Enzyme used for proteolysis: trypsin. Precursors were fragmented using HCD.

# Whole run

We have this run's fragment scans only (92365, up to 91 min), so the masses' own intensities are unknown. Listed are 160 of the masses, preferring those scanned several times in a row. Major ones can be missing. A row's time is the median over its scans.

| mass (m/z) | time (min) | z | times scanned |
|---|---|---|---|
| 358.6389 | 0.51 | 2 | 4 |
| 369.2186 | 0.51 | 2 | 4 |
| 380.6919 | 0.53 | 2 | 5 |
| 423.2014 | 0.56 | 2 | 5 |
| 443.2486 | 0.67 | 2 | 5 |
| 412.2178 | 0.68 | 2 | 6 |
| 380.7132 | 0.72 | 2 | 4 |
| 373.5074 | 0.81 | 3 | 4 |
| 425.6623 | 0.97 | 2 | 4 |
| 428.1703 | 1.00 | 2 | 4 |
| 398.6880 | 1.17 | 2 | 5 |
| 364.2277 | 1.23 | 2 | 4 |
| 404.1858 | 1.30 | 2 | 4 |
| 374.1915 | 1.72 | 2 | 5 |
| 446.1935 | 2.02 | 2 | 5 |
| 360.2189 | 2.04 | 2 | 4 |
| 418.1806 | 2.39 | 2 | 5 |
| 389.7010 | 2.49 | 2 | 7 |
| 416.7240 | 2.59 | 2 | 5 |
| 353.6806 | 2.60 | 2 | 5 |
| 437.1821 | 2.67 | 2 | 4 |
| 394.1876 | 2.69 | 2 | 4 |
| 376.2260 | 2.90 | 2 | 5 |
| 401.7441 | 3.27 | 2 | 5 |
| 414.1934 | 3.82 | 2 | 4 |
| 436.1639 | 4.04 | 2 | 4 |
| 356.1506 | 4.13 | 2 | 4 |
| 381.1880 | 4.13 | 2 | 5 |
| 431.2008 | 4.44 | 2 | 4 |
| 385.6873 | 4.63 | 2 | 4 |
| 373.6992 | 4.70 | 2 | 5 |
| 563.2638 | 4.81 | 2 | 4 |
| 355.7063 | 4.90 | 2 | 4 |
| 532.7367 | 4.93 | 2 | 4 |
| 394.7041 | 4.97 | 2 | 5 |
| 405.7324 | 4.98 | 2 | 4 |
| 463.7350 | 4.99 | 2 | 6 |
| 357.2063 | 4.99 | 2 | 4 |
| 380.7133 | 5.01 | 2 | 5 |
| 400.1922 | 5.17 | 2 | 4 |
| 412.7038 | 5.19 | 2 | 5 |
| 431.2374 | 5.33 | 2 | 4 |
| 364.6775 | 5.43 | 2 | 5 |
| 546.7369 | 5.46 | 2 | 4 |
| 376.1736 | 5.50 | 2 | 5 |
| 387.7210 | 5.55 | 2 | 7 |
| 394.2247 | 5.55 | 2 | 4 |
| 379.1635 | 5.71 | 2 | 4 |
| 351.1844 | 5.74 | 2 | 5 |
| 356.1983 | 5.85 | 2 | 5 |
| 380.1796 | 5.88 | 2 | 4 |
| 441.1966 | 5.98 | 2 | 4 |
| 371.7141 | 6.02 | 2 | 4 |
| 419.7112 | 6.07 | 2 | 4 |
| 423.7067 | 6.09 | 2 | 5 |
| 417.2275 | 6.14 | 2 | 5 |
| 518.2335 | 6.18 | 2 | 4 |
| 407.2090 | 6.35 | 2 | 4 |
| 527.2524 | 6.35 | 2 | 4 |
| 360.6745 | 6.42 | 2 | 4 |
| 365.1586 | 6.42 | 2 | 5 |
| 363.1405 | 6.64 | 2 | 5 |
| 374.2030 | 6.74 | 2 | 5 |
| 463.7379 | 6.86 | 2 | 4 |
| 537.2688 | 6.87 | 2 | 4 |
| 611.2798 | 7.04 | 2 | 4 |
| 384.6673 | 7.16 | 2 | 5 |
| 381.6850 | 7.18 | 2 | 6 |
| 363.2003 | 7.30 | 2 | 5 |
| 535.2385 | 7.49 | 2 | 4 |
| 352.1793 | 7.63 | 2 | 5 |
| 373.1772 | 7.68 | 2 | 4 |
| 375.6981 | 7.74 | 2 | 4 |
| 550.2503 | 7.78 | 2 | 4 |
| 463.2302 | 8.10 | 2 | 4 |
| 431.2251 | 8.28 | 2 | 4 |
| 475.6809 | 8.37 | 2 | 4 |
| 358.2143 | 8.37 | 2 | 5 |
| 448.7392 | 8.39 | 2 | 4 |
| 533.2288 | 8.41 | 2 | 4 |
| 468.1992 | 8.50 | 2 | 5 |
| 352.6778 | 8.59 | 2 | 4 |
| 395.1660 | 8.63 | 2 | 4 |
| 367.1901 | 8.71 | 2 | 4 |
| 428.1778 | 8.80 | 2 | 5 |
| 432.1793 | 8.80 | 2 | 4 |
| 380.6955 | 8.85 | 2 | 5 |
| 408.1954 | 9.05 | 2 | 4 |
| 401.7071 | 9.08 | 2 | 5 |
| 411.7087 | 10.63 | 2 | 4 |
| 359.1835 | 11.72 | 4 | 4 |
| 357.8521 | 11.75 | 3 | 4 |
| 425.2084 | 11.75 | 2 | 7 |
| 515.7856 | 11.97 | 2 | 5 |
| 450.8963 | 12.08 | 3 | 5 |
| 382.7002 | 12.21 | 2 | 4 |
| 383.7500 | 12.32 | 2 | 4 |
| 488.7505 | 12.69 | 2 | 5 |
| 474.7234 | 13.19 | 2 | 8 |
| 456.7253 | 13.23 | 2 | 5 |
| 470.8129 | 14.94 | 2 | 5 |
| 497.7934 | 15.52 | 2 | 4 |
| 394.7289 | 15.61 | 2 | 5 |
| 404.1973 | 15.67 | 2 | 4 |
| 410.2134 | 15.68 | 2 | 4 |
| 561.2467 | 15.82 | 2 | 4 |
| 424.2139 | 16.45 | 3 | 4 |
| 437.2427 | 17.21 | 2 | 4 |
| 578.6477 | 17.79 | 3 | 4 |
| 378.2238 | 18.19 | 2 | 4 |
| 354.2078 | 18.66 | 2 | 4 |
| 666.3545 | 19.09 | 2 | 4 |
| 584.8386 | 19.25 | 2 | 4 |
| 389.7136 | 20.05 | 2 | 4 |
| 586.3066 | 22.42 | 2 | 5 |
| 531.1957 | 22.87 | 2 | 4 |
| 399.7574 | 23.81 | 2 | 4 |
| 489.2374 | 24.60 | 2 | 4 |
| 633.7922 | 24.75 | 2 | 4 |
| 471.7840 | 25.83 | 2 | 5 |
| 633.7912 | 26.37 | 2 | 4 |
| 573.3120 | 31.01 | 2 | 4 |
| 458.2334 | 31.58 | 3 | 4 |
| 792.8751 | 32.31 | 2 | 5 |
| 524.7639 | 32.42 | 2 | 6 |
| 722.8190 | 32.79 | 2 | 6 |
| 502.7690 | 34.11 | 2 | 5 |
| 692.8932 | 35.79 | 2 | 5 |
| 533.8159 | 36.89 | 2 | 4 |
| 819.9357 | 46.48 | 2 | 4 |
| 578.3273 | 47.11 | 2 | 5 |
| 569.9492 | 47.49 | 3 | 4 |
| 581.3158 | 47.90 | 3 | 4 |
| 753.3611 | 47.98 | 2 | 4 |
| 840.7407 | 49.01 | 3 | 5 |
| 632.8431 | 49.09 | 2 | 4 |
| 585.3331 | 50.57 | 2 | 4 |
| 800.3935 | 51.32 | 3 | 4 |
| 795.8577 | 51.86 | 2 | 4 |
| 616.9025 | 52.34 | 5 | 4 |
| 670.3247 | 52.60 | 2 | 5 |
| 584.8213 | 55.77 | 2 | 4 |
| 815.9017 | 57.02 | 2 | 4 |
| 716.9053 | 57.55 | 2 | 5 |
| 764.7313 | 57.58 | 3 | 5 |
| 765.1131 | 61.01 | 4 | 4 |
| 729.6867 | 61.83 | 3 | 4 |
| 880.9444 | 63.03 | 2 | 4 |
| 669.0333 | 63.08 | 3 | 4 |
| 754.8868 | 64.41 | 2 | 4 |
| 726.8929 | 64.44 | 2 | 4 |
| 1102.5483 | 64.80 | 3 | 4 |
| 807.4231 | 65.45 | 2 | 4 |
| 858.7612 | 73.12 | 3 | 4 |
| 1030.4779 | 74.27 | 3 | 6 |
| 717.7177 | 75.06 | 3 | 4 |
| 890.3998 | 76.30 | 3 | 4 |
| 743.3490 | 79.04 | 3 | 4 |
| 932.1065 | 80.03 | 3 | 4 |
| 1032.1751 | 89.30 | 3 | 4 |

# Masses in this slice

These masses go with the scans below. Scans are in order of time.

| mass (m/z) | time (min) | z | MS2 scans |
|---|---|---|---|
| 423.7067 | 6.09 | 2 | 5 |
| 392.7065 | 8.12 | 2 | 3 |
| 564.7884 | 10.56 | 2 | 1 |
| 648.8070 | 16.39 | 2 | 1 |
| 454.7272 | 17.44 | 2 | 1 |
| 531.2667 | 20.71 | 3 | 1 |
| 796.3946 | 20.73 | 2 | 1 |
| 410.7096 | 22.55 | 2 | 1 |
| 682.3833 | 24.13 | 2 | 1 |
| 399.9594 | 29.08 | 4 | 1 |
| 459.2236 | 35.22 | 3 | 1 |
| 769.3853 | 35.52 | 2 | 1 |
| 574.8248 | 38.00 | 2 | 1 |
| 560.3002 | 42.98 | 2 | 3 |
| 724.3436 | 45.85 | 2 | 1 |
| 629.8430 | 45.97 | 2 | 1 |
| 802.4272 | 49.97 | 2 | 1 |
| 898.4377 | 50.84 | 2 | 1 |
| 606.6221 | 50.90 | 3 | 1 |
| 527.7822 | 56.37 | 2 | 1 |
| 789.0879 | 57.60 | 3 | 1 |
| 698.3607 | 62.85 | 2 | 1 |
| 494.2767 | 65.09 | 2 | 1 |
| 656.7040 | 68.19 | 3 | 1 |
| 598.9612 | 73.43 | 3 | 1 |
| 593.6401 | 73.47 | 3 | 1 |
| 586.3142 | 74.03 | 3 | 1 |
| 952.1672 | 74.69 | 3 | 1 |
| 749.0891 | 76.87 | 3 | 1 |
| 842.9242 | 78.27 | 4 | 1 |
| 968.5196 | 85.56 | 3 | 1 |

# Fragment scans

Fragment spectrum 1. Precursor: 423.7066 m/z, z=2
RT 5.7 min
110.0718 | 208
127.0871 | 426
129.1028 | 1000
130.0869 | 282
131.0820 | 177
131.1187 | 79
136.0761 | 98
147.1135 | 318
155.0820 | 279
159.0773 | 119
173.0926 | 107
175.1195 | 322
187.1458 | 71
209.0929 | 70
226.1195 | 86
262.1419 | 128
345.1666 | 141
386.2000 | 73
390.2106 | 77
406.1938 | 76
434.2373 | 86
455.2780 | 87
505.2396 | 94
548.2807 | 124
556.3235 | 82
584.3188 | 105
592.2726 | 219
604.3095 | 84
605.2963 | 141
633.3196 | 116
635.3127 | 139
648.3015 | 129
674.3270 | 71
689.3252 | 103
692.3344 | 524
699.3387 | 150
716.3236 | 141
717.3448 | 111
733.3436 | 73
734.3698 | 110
Top candidate: GPGSNTTGR
Posterior probability: 85%
Other contenders: none of these (15%)
Labelled peaks: a2 127.0871, b2 155.0820, y1 175.1195, y4 434.2373, y5 548.2807, y6 635.3127, y7-H2O 674.3270, y7 692.3344

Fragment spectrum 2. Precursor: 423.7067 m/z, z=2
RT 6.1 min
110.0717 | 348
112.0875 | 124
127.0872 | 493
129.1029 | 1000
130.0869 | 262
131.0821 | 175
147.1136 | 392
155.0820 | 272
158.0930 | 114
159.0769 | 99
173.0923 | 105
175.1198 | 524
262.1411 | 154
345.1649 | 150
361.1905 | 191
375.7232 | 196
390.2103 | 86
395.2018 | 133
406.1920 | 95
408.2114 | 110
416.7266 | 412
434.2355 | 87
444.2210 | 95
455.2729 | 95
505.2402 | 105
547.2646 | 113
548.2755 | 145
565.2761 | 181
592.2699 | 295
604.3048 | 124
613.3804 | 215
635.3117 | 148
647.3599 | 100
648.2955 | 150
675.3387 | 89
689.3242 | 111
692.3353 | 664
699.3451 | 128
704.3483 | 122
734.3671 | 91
The same precursor as scan 1 and at about the same time. Recurring here: scan 1's b2, y1, y4, y5, y6 and y7.
Top candidate: GPGSNTTGR
Posterior probability: 80%
Other contenders: GPGSNTSAR (10%)
Labelled peaks for the first candidate: immonium R-NH3 112.0875, a2 127.0872, b2 155.0820, y1-NH3 158.0930, y1 175.1198, y8^2+ 395.2018, y4 434.2355, y5 548.2755, y6 635.3117, y7 692.3353

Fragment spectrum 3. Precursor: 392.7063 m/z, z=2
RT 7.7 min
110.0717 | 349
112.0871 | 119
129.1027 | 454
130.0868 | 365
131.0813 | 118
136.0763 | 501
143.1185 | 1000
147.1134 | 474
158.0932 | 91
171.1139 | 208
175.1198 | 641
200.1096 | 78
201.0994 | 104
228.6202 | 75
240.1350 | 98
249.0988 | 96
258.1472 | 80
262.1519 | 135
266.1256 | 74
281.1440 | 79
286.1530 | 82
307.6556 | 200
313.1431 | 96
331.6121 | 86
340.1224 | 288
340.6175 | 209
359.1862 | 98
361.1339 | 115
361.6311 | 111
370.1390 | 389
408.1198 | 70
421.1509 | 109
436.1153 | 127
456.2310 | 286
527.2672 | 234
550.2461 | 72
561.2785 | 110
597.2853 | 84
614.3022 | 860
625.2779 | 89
Top candidate: GLSASGHR
Posterior probability: 35%
Other contenders: GISAGHSR (25%); none of these (40%)
Labelled peaks for the first candidate: immonium H 110.0717, immonium R-NH3 112.0871, a2 143.1185, y1-NH3 158.0932, b2 171.1139, y1 175.1198, y4^2+ 228.6202, b3-H2O 240.1350, b3 258.1472, y6^2+ 307.6556, y4 456.2310, y5 527.2672, y6 614.3022

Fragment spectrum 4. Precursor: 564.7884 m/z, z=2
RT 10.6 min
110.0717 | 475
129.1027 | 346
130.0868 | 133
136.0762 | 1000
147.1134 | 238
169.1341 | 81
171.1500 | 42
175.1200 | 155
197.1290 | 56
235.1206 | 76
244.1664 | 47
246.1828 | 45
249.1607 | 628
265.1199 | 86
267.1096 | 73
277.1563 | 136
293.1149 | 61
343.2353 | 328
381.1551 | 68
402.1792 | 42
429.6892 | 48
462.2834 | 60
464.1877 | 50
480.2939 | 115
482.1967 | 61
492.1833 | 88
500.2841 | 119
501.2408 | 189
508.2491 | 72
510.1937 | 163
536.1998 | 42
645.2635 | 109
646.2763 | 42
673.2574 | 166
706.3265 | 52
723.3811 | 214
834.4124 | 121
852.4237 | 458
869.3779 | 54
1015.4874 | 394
Top candidate: LYENEHPVK
Posterior probability: 99%
Labelled peaks: immonium H 110.0717, y1-H2O 129.1027, y1-NH3 130.0868, immonium Y 136.0762, y1 147.1134, int. PV-CO 169.1341, int. PV 197.1290, int. HP 235.1206, y2 246.1828, a2 249.1607, int. YE-CO 265.1199, int. EH 267.1096, b2 277.1563, int. YE 293.1149, y3 343.2353, int. NEH 381.1551, y4-H2O 462.2834, y4 480.2939, y8^2+ 508.2491, int. ENEH 510.1937, int. YENE 536.1998, y6 723.3811, y7-H2O 834.4124, y7 852.4237, y8 1015.4874

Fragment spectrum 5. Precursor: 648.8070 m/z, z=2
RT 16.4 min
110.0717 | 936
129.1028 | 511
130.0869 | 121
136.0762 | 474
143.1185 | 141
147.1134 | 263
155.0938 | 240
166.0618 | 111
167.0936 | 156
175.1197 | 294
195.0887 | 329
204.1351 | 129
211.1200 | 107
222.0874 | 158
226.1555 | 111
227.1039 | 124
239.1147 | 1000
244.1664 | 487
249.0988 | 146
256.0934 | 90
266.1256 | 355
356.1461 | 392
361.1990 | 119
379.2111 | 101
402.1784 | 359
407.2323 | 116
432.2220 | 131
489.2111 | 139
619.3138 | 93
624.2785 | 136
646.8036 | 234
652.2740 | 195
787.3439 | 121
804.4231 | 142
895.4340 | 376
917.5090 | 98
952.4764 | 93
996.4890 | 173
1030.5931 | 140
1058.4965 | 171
Top candidate: GSEANSSAVSYPK
Posterior probability: 90%
Labelled peaks: y1-H2O 129.1028, y1-NH3 130.0869, immonium Y 136.0762, y1 147.1134, y2-H2O 226.1555, y2 244.1664, b3-H2O 256.0934, y3 407.2323, y9 952.4764

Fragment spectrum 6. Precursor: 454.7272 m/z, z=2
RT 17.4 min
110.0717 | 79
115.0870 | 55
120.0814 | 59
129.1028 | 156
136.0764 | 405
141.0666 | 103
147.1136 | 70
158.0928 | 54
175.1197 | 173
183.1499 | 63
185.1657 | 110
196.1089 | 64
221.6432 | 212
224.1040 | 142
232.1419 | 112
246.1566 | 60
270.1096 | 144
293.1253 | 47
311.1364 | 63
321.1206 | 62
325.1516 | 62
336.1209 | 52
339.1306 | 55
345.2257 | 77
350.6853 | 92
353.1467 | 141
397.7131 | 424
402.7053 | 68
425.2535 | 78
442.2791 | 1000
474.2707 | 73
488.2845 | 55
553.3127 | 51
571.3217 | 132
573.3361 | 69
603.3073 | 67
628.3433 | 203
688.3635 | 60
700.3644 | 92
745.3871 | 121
Top candidate: YGDVVEAR
Posterior probability: 99%
Labelled peaks: immonium Y 136.0764, y1-NH3 158.0928, y1 175.1197, y2 246.1566, b3 336.1209, y4 474.2707, y5 573.3361, y6 688.3635, y7 745.3871

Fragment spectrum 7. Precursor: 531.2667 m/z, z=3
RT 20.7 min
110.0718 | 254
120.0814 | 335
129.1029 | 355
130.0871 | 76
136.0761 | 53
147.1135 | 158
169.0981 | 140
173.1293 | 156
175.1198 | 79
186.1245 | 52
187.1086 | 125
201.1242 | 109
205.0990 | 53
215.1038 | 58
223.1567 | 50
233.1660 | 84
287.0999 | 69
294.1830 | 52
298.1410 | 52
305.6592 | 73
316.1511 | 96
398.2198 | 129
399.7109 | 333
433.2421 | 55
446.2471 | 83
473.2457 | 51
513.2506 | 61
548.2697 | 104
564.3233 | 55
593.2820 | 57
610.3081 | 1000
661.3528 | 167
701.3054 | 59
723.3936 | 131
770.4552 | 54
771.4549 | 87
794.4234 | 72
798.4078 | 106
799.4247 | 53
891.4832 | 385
Top candidate: IPDVDGNSAIPHNSR
Posterior probability: 90%
Labelled peaks: immonium H 110.0718, y1 175.1198, int. DGN 287.0999, y5^2+ 305.6592, y4 513.2506, y5-NH3 593.2820, y5 610.3081, y6 723.3936, y7 794.4234

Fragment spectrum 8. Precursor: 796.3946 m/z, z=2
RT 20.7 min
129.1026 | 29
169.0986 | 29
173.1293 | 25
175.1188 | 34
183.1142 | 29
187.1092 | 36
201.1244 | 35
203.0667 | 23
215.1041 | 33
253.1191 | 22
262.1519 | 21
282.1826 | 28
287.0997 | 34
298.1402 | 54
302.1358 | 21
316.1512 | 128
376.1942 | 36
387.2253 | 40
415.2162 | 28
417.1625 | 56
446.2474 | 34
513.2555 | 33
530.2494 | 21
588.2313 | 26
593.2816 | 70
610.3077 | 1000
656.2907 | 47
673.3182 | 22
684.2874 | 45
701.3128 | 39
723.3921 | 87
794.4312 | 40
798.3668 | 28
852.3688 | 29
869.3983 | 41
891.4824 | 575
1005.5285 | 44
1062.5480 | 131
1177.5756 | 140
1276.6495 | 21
Same neutral mass as scan 7, at another charge and at about the same time. The peaks in common include scan 7's y1, y4, y5, y6 and y7.
Top candidate: IPDVDGNSAIPHNSR
Posterior probability: 99%
Labelled peaks: y1 175.1188, int. DV-CO 187.1092, int. DV 215.1041, y2 262.1519, int. AIP 282.1826, int. DGN 287.0997, y3 376.1942, y4 513.2555, y5-NH3 593.2816, y5 610.3077, y6 723.3921, y7 794.4312, b8 798.3668, b9-NH3 852.3688, b9 869.3983

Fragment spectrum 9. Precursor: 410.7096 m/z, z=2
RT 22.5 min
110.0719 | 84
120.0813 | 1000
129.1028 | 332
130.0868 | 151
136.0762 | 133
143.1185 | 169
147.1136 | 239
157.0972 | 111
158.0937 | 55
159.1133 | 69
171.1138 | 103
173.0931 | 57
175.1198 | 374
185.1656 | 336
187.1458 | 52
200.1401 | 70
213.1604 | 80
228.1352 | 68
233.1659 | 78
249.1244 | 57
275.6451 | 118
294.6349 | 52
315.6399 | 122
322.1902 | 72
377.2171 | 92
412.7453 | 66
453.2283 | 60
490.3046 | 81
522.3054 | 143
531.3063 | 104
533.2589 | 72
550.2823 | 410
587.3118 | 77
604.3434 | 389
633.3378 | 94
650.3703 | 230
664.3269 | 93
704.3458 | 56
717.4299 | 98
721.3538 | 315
Top candidate: VGNPMFR
Posterior probability: 99%
Labelled peaks: immonium F 120.0813, a2 129.1028, b2 157.0972, y1-NH3 158.0937, y1 175.1198, y4^2+ 275.6451, y2 322.1902, y3 453.2283, y4-NH3 533.2589, y4 550.2823, y5 664.3269, y6 721.3538

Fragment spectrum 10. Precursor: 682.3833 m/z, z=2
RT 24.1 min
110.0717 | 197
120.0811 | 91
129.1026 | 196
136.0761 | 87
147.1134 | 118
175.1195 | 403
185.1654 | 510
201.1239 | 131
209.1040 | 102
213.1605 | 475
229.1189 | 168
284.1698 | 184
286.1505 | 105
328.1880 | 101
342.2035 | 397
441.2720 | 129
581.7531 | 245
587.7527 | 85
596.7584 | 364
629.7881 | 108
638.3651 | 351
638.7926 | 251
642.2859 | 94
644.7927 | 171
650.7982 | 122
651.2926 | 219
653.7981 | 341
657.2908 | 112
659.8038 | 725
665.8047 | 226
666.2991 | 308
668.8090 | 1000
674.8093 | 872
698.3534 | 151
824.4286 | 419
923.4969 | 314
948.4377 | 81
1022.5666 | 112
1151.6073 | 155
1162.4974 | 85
Top candidate: IVEVVGEPASVHK
Posterior probability: 99%
Labelled peaks: immonium H 110.0717, y1-H2O 129.1026, y1 147.1134, a2 185.1654, b2 213.1605, y2 284.1698, int. VEV 328.1880, b3 342.2035, b4 441.2720, y6 638.3651, y8 824.4286, y9 923.4969, y10 1022.5666, y11 1151.6073

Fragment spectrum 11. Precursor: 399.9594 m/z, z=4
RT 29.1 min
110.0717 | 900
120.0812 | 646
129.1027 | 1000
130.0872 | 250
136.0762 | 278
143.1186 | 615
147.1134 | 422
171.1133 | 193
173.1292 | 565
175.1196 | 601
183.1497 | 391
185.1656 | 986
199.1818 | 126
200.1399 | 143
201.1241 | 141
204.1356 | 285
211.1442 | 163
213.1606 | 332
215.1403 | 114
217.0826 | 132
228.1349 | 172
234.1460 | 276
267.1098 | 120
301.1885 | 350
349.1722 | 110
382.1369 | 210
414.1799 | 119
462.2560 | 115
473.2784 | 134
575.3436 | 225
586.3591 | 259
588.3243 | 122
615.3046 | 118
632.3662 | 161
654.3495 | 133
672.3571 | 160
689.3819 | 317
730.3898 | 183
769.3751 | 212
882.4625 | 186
Top candidate: DEHFKPLFEHIGK
Posterior probability: 90%
Labelled peaks: immonium H 110.0717, immonium F 120.0812, y1-H2O 129.1027, y1-NH3 130.0872, y1 147.1134, y2 204.1356, a2 217.0826, b3 382.1369, int. EHF 414.1799, y8-NH3^2+ 462.2560, y6 730.3898

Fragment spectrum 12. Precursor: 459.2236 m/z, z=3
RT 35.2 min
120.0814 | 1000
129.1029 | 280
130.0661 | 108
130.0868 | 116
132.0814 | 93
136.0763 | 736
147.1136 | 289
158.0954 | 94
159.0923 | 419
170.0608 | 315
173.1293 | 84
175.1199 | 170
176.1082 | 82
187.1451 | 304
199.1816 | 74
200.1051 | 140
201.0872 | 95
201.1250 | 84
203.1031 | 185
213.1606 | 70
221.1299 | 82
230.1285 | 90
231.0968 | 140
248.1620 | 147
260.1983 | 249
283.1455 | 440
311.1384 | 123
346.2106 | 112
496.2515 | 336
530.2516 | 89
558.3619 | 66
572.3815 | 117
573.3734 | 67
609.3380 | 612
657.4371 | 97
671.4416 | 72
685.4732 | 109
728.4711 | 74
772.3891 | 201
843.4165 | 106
Top candidate: WFAQAELMHSR
Posterior probability: 99%
Labelled peaks: immonium F 120.0814, y1-NH3 158.0954, immonium W 159.0923, y1 175.1199, y3^2+ 200.1051, y4 530.2516, y6 772.3891, y7 843.4165

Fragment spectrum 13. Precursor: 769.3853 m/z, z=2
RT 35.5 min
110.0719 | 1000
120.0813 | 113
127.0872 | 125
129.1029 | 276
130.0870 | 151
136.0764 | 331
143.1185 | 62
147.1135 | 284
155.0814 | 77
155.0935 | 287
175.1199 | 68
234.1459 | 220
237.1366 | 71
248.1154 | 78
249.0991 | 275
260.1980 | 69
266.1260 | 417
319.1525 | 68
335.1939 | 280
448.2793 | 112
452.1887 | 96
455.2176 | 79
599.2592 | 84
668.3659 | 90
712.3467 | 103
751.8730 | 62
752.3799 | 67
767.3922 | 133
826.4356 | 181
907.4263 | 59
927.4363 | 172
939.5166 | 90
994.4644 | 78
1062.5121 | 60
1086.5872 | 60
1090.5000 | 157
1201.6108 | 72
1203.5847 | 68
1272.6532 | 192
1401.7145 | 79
Top candidate: HQGDFLATGYITSK
Posterior probability: 99%
Labelled peaks: immonium H 110.0719, immonium F 120.0813, y1-H2O 129.1029, y1-NH3 130.0870, immonium Y 136.0764, y1 147.1135, y2 234.1459, b2-H2O 248.1154, b2-NH3 249.0991, b2 266.1260, y3 335.1939, y4 448.2793, b9-H2O^2+ 455.2176, y6 668.3659, y7-NH3 752.3799, b9 927.4363, a10 1062.5121, b10 1090.5000, b11 1203.5847, y12 1272.6532

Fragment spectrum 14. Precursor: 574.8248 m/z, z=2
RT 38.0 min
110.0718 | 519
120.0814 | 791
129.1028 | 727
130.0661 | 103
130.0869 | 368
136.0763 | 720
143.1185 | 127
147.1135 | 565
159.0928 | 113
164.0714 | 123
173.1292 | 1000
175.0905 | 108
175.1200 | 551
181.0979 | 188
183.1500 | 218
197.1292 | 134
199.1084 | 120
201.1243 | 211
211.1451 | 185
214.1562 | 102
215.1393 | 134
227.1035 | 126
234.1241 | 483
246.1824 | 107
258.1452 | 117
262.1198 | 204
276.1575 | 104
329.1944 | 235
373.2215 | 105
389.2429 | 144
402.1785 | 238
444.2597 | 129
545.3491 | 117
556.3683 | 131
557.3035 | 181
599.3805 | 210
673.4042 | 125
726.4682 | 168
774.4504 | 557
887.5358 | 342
Top candidate: NFITQSAVIR
Posterior probability: 99%
Labelled peaks: immonium F 120.0814, y1 175.1200, a2 234.1241, int. SAV 258.1452, b2 262.1198, y5 545.3491, y6 673.4042, y7 774.4504, y8 887.5358

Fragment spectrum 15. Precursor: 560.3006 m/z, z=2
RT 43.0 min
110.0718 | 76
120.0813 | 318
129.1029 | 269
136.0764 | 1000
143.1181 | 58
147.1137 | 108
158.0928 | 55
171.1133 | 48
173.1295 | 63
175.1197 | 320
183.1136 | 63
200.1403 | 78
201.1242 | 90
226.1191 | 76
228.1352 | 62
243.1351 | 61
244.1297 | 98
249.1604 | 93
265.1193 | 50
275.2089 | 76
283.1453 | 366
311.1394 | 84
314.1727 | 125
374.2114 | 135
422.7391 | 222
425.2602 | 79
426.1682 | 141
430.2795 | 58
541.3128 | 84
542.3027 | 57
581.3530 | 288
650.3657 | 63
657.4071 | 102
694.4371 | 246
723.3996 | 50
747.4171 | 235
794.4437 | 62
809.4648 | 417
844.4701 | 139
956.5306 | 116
Top candidate: YFDLGVLHR
Posterior probability: 99%
Labelled peaks: immonium H 110.0718, immonium F 120.0813, immonium Y 136.0764, int. LG-CO 143.1181, y1-NH3 158.0928, int. LG 171.1133, y1 175.1197, a2 283.1453, b2 311.1394, y3 425.2602, b3 426.1682, y5 581.3530, y6 694.4371, y7 809.4648, y8 956.5306

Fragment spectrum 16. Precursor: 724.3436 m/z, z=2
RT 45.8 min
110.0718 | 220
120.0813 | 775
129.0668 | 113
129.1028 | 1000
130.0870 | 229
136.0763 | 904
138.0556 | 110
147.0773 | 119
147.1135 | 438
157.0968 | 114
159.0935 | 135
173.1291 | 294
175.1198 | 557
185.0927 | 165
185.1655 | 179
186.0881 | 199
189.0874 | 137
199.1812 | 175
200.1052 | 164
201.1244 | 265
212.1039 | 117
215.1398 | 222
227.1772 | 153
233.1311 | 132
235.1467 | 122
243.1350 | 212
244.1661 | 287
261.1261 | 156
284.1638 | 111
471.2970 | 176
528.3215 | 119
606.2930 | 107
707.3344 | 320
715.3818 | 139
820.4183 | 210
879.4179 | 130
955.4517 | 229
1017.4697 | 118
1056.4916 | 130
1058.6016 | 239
Top candidate: TSLEAEAYAAYMK
Posterior probability: 90%
Labelled peaks: y1-H2O 129.1028, y1-NH3 130.0870, immonium Y 136.0763, y1 147.1135, b2 189.0874, y2-NH3 261.1261, b3-H2O 284.1638, y9 1017.4697

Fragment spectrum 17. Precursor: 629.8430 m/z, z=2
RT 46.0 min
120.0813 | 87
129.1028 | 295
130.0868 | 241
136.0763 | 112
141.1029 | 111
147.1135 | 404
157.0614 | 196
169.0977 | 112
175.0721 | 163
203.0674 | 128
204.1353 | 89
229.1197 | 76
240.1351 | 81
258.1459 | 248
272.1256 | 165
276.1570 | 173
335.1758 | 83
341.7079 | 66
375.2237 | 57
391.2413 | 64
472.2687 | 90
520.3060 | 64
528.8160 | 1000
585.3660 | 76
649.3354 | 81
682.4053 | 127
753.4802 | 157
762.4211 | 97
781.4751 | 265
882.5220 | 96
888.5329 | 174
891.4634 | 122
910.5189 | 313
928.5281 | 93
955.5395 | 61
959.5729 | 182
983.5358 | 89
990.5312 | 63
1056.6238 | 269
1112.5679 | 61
Top candidate: SDPAFRPLVEK
Posterior probability: 99%
Labelled peaks: immonium F 120.0813, y1-H2O 129.1028, y1-NH3 130.0868, int. PA-CO 141.1029, y1 147.1135, int. PA 169.0977, a2 175.0721, b2 203.0674, int. VE 229.1197, y2-H2O 258.1459, a3 272.1256, y2 276.1570, y3 375.2237, int. PAFR 472.2687, y9-NH3^2+ 520.3060, y9^2+ 528.8160, y5 585.3660, int. PAFRPL 682.4053, y7 888.5329, a9 955.5395, y8 959.5729, b9 983.5358, y9 1056.6238

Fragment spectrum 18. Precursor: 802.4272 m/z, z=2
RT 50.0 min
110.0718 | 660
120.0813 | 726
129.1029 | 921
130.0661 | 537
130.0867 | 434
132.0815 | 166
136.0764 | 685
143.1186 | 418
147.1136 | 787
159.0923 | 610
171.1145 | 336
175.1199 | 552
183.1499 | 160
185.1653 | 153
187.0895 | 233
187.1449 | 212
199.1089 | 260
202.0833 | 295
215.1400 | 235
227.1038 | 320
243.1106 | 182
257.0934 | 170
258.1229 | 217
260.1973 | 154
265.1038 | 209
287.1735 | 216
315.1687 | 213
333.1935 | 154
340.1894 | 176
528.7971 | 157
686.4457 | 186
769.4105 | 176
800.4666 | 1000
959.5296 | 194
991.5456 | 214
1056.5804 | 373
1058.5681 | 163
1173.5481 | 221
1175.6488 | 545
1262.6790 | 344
Top candidate: QNVSPTTELALQFR
Posterior probability: 70%
Other contenders: NQVSNWFINARVR (10%); none of these (20%)
Labelled peaks for the first candidate: immonium F 120.0813, y1 175.1199, b2 243.1106, y8-H2O 959.5296, y10 1175.6488, y11 1262.6790

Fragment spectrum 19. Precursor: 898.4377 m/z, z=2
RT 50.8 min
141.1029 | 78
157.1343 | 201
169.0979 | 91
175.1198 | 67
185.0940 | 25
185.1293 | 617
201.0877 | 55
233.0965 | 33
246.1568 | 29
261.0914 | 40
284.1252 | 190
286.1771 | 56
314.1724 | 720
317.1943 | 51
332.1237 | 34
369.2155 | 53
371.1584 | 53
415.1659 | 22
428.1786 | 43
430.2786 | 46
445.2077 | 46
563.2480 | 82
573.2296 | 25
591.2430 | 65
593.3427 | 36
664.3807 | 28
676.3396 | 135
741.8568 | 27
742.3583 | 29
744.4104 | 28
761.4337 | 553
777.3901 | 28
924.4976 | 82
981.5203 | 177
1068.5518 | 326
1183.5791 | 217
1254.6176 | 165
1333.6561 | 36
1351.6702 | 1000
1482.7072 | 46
Top candidate: LAEMPADSGYPAYLAAR
Posterior probability: 99%
Labelled peaks: int. PA-CO 141.1029, a2 157.1343, int. PA 169.0979, y1 175.1198, b2 185.1293, int. AE 201.0877, int. EM-CO 233.0965, y2 246.1568, int. EM 261.0914, int. PAD 284.1252, a3 286.1771, b3 314.1724, y3 317.1943, int. PADS 371.1584, int. MPAD 415.1659, int. PADSG 428.1786, y4 430.2786, int. PADSGY 591.2430, y5 593.3427, y6 664.3807, y13^2+ 676.3396, y14^2+ 741.8568, y14^2+ M+1 742.3583, y7-NH3 744.4104, y7 761.4337, y8 924.4976, y9 981.5203, y10 1068.5518, y11 1183.5791, y12 1254.6176, y13-H2O 1333.6561, y13 1351.6702, y14 1482.7072

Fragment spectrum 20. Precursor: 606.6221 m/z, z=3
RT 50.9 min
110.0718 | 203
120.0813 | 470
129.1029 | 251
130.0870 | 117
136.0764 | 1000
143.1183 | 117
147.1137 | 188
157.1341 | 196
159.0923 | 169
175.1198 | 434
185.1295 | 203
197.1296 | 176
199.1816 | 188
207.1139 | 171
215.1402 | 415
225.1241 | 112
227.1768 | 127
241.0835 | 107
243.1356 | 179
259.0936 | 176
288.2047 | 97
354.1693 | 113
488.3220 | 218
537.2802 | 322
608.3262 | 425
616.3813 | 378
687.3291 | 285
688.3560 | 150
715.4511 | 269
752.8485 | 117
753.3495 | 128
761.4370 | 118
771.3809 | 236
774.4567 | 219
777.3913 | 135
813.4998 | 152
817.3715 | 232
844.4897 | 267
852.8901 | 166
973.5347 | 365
Top candidate: LAEMPADSGYPAYLAAR, carrying a sodium ion in place of a proton (+21.982 Da) at an undetermined site
Posterior probability: 40%
Other contenders: none of these (60%)
Labelled peaks: immonium Y 136.0764, a2 157.1341, y1 175.1198, b2 185.1295, y13^2+ 687.3291, y14^2+ 752.8485, y14^2+ M+1 753.3495, y7 761.4370, y15^2+ 817.3715, y16^2+ 852.8901

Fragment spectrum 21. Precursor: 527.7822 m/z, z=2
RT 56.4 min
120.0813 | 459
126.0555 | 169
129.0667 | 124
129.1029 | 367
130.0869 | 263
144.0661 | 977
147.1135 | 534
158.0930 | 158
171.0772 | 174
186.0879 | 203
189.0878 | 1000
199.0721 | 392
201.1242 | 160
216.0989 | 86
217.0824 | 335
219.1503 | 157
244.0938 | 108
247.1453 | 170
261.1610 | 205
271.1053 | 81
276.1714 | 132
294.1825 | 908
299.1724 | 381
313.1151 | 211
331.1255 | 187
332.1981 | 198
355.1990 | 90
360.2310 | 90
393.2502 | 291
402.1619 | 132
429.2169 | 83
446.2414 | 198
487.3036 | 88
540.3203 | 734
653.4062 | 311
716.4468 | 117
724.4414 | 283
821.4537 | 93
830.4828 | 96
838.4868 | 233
Top candidate: DTNAIFVFK
Posterior probability: 99%
Labelled peaks: immonium F 120.0813, y1-H2O 129.1029, y1-NH3 130.0869, y1 147.1135, int. NA-CO 158.0930, int. NA 186.0879, a2 189.0878, b2-H2O 199.0721, int. TN 216.0989, b2 217.0824, int. FV-CO 219.1503, int. FV 247.1453, int. IF 261.1610, y2-H2O 276.1714, y2 294.1825, int. NAI 299.1724, b3-H2O 313.1151, b3 331.1255, int. AIF 332.1981, int. IFV 360.2310, y3 393.2502, b4 402.1619, int. NAIF 446.2414, y4 540.3203, y5 653.4062, y6 724.4414, y7-NH3 821.4537, y7 838.4868

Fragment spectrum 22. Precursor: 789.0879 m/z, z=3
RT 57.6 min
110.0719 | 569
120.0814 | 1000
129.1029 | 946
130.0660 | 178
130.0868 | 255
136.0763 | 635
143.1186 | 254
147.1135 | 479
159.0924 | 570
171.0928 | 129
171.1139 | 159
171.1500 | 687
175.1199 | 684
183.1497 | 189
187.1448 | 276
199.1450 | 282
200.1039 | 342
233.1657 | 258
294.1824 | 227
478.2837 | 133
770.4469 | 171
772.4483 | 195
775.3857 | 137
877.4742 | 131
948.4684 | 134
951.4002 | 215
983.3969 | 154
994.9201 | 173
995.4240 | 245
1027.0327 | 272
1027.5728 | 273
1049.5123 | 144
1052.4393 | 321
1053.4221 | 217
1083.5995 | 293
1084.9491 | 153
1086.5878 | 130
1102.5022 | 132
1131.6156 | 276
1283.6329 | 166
Top candidate: AQLGEIFELDRATLKSDGVFR
Posterior probability: 90%
Labelled peaks: immonium F 120.0814, y1 175.1199, b2 200.1039, y4 478.2837, y15^2+ 877.4742, y18^2+ 1027.0327, y19^2+ 1083.5995

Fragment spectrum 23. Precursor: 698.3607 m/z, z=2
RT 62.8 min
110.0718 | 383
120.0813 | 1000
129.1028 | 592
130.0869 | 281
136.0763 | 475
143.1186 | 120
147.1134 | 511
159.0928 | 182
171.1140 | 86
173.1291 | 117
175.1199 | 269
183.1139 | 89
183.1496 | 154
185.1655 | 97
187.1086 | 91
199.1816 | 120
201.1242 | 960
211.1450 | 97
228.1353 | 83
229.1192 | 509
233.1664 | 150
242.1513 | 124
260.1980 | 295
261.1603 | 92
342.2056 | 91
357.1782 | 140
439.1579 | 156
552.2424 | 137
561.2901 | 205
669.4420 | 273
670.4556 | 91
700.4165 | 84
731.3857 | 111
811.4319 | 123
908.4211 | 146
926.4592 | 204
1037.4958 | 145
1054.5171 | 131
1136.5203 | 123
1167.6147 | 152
Top candidate: DILQDLHGEDLK
Posterior probability: 99%
Labelled peaks: immonium H 110.0718, y1-H2O 129.1028, y1-NH3 130.0869, y1 147.1134, a2 201.1242, b2 229.1192, int. LQ 242.1513, y2 260.1980, b3 342.2056, int. LQD 357.1782, int. HGED 439.1579, y5 561.2901, y7 811.4319, y8 926.4592, y9-NH3 1037.4958, y9 1054.5171, b10 1136.5203, y10 1167.6147

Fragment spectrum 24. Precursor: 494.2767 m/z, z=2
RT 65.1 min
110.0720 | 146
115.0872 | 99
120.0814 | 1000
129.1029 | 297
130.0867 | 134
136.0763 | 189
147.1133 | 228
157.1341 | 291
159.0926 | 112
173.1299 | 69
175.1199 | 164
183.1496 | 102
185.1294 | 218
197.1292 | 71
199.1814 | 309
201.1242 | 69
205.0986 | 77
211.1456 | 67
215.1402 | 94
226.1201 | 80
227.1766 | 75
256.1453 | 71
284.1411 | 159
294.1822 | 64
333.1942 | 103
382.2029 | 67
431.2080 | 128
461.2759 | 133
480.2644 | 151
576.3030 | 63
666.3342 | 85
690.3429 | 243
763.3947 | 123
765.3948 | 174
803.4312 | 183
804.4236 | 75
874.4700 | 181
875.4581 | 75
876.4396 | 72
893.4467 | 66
Top candidate: IAINDTGGVK
Posterior probability: 99%
Labelled peaks: y1-H2O 129.1029, y1-NH3 130.0867, y1 147.1133, a2 157.1341, b2 185.1294, y5 461.2759, y6 576.3030, y7 690.3429, y8 803.4312, y9 874.4700

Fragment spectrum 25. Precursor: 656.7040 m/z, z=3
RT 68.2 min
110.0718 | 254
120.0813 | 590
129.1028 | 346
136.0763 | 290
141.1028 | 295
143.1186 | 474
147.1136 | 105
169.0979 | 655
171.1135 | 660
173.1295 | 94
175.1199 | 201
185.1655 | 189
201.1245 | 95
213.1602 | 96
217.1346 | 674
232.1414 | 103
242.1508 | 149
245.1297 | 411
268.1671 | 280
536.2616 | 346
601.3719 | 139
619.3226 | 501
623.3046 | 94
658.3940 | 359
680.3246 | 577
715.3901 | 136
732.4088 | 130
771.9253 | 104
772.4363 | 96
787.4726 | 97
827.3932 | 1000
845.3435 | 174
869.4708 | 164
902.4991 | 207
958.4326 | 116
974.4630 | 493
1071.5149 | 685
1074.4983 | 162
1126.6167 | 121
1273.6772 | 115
Top candidate: GVPAVIGVFGSIHLPYPSR as its M+2 isotope
Posterior probability: 90%
Labelled peaks: immonium H 110.0718, immonium F 120.0813, a2 129.1028, immonium Y 136.0763, y1 175.1199, y2-NH3 245.1297, int. VPA 268.1671, y5 619.3226, y13^2+ 715.3901, y6 732.4088, y14^2+ 771.9253, y7 869.4708, y10 1126.6167, y11 1273.6772

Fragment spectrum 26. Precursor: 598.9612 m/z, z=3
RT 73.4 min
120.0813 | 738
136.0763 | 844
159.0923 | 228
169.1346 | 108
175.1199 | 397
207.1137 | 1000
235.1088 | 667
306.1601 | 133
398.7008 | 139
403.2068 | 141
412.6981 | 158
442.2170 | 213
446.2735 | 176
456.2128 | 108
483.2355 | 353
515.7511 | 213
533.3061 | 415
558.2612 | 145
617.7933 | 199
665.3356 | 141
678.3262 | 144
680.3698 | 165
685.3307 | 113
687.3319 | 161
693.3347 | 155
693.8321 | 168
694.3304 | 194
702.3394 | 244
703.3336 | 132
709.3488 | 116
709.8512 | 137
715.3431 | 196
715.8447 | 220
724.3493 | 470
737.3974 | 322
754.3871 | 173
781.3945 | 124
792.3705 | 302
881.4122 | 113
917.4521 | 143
Top candidate: AYLPVIESFGFSGTLR, carrying a calcium ion in place of two protons (+37.947 Da) at an undetermined site
Posterior probability: 40%
Other contenders: none of these (60%)
Labelled peaks: immonium F 120.0813, immonium Y 136.0763, y1 175.1199, a2 207.1137, b2 235.1088, y4 446.2735, y13^3+ 483.2355, y5 533.3061, y6 680.3698, y13-H2O^2+ 715.3431, y13-NH3^2+ 715.8447, y13^2+ 724.3493, y7 737.3974

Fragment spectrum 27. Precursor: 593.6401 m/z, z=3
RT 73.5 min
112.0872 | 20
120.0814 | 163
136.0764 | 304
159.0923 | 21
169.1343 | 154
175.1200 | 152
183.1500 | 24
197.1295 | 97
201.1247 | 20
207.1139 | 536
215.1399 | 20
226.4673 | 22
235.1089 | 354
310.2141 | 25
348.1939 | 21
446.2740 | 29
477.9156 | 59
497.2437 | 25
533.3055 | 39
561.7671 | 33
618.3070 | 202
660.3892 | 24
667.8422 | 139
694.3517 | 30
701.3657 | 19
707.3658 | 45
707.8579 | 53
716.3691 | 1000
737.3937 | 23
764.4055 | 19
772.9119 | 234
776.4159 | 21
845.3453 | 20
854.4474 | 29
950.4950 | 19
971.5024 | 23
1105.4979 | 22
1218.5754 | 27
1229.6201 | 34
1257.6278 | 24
Top candidate: AYLPVIESFGFSGTLR with a sodium ion in place of a proton (+21.982 Da) (unlocalised)
Posterior probability: 90%
Labelled peaks: immonium R-NH3 112.0872, immonium F 120.0814, immonium Y 136.0764, int. PV-CO 169.1343, y1 175.1200, int. PV 197.1295, a2 207.1139, int. TL 215.1399, b2 235.1089, int. LPV 310.2141, b3 348.1939, y4 446.2740, y13^3+ 477.9156, y5 533.3055, y10^2+ 561.7671, y11^2+ 618.3070, y12^2+ 667.8422, y13-H2O^2+ 707.3658, y13-NH3^2+ 707.8579, y13^2+ 716.3691, y7 737.3937, y14-NH3^2+ 764.4055, y14^2+ 772.9119, y15^2+ 854.4474, y9 971.5024, y10-NH3 1105.4979, y11-NH3 1218.5754

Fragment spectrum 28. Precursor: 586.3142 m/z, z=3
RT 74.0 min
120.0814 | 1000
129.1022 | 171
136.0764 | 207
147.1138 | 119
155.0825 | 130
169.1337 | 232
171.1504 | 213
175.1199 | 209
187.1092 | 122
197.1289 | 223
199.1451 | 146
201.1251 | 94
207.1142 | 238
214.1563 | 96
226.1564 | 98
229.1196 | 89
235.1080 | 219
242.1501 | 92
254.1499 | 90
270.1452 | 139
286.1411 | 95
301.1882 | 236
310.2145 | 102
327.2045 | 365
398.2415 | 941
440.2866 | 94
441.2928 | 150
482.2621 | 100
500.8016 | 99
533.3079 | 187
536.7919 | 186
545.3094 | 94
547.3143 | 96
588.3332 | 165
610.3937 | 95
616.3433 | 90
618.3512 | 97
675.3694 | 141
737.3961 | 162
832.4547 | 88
Compared with scan 27, this peptide measures about 21.98 Da lighter. Recurring here: scan 27's b2, y1, y5 and y7.
Top candidate: AYLPVIESFGFSGTLR
Posterior probability: 90%
Labelled peaks: immonium F 120.0814, immonium Y 136.0764, y1 175.1199, a2 207.1142, b2 235.1080, int. LPV 310.2145, y5 533.3079, y7 737.3961

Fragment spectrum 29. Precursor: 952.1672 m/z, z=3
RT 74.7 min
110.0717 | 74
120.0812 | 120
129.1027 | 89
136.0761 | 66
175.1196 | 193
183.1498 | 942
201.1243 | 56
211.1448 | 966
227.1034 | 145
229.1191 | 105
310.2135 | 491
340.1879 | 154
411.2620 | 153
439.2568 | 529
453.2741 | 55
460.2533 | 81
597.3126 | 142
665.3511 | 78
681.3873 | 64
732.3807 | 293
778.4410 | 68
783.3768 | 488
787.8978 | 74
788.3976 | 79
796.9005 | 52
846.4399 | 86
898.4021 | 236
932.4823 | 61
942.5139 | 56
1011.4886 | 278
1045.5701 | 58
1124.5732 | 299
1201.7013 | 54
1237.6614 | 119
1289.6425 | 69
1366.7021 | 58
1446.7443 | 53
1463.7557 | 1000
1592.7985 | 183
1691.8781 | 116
Top candidate: AAIAQDNGLVPIVEPEILLDGDHGIER
Posterior probability: 90%
Labelled peaks: immonium H 110.0717, y1 175.1196, int. PI-CO 183.1498, int. VE-CO 201.1243, int. PI 211.1448, int. EP 227.1034, int. VE 229.1191, int. LVP 310.2135, int. PEI 340.1879, int. PIVE 439.2568, int. PEIL 453.2741, int. PIVEPE 665.3511, int. PEILLD 681.3873, y13^2+ 732.3807, y7 783.3768, y14-H2O^2+ 787.8978, y14-H2O^2+ M+1 788.3976, y14^2+ 796.9005, y15^2+ 846.4399, y8 898.4021, y9 1011.4886, y10 1124.5732, y11 1237.6614, y12 1366.7021, y13 1463.7557, y14 1592.7985, y15 1691.8781

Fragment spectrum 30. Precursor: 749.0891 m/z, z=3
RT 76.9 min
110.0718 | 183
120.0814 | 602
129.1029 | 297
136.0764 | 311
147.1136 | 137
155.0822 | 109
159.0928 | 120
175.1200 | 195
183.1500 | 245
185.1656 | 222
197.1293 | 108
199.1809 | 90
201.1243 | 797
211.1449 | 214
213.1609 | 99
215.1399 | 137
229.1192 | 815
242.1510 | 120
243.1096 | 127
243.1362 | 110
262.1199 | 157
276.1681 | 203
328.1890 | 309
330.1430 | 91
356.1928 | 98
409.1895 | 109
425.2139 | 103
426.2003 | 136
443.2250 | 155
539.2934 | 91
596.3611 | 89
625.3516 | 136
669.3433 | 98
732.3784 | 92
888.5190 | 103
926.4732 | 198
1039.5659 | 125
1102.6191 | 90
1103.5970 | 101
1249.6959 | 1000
Top candidate: DLVLSNGALIPLLSQLNEHAK
Posterior probability: 90%
Labelled peaks: immonium H 110.0718, y1-H2O 129.1029, y1 147.1136, int. IP-CO 183.1500, int. LV-CO 185.1656, a2 201.1243, int. IP 211.1449, int. LV 213.1609, b2 229.1192, int. QL 242.1510, int. NGA 243.1096, b3 328.1890, int. SNGA 330.1430, y6^2+ 356.1928, int. SQLN 443.2250, y11^2+ 625.3516, y8 926.4732, y9 1039.5659, y11 1249.6959

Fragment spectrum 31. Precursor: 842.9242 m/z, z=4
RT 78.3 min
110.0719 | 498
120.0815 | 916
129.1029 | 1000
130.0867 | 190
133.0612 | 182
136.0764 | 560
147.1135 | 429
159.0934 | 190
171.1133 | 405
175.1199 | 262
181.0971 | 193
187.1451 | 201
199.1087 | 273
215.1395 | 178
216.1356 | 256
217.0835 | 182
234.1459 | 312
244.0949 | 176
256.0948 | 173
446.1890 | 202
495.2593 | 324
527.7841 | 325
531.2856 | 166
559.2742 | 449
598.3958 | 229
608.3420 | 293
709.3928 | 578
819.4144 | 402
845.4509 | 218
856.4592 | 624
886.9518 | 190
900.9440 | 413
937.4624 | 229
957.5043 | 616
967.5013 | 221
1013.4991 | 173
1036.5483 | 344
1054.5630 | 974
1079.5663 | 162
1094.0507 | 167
Top candidate: SKDDLPDELIFHINYLGTDQPTFTLNFSK
Posterior probability: 99%
Labelled peaks: immonium H 110.0719, immonium F 120.0815, y1-H2O 129.1029, y1-NH3 130.0867, immonium Y 136.0764, y1 147.1135, int. LG 171.1133, int. TL-CO 187.1451, b2-NH3 199.1087, int. TL 215.1395, b2 216.1356, int. TD 217.0835, y2 234.1459, int. DQ 244.0949, b4 446.1890, y4 495.2593, y9^2+ 527.7841, b5 559.2742, y5 608.3420, y6 709.3928, b14^2+ 819.4144, y7 856.4592, b15^2+ 900.9440, y24^3+ 937.4624, y8 957.5043, y26^3+ 1013.4991, y9-H2O 1036.5483, y9 1054.5630, b19^2+ 1094.0507

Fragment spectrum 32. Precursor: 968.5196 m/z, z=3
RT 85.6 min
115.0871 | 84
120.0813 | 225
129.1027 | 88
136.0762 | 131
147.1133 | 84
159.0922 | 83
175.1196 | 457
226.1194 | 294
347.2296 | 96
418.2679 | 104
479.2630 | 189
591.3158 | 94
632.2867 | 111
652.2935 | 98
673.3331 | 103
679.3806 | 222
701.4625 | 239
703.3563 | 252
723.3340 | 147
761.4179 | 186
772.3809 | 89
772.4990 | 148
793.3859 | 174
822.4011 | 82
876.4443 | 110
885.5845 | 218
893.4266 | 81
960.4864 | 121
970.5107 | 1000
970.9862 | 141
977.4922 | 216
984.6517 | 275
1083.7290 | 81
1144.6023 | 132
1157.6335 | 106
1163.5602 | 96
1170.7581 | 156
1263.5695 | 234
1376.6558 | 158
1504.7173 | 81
Top candidate: YGTTHLVFNDDIQGTASVVLAGLIASLK
Posterior probability: 90%
Labelled peaks: immonium F 120.0813, y1-H2O 129.1027, immonium Y 136.0762, y1 147.1133, y3 347.2296, y4 418.2679, b11^2+ 632.2867, b6 673.3331, y7 701.4625, y8 772.4990, y9 885.5845, y10 984.6517, y11 1083.7290, y12 1170.7581, b11 1263.5695, b12 1376.6558, b13 1504.7173

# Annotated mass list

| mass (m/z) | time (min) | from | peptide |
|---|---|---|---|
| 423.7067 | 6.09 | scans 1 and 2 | GPGSNTTGR |
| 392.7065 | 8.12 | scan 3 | GLSASGHR (only a guess) |
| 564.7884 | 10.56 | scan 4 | LYENEHPVK |
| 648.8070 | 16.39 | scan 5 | GSEANSSAVSYPK |
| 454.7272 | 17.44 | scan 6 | YGDVVEAR |
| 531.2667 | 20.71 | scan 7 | IPDVDGNSAIPHNSR |
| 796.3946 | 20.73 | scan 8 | IPDVDGNSAIPHNSR |
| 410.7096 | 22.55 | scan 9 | VGNPMFR |
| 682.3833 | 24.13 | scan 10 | IVEVVGEPASVHK |
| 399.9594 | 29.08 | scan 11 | DEHFKPLFEHIGK |
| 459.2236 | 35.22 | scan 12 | WFAQAELMHSR |
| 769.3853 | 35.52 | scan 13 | HQGDFLATGYITSK |
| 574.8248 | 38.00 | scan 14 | NFITQSAVIR |
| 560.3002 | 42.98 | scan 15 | YFDLGVLHR |
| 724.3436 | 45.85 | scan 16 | TSLEAEAYAAYMK |
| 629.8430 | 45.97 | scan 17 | SDPAFRPLVEK |
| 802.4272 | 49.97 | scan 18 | QNVSPTTELALQFR (uncertain) |
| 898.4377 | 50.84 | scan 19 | LAEMPADSGYPAYLAAR |
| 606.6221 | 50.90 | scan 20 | LAEMPADSGYPAYLAAR + a sodium ion in place of a proton (+21.982 Da) (site open) (only a guess) |
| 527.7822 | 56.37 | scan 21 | DTNAIFVFK |
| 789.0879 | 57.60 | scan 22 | AQLGEIFELDRATLKSDGVFR |
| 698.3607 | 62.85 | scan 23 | DILQDLHGEDLK |
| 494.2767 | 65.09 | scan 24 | IAINDTGGVK |
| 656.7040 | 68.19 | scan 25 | GVPAVIGVFGSIHLPYPSR as its M+2 isotope |
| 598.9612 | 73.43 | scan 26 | AYLPVIESFGFSGTLR + a calcium ion in place of two protons (+37.947 Da) (site open) (only a guess) |
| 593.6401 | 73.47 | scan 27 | AYLPVIESFGFSGTLR + a sodium ion in place of a proton (+21.982 Da) (site open) |
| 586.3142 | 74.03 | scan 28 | AYLPVIESFGFSGTLR |
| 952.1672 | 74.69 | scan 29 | AAIAQDNGLVPIVEPEILLDGDHGIER |
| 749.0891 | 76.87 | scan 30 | DLVLSNGALIPLLSQLNEHAK |
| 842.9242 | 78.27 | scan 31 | SKDDLPDELIFHINYLGTDQPTFTLNFSK |
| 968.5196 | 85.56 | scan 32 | YGTTHLVFNDDIQGTASVVLAGLIASLK |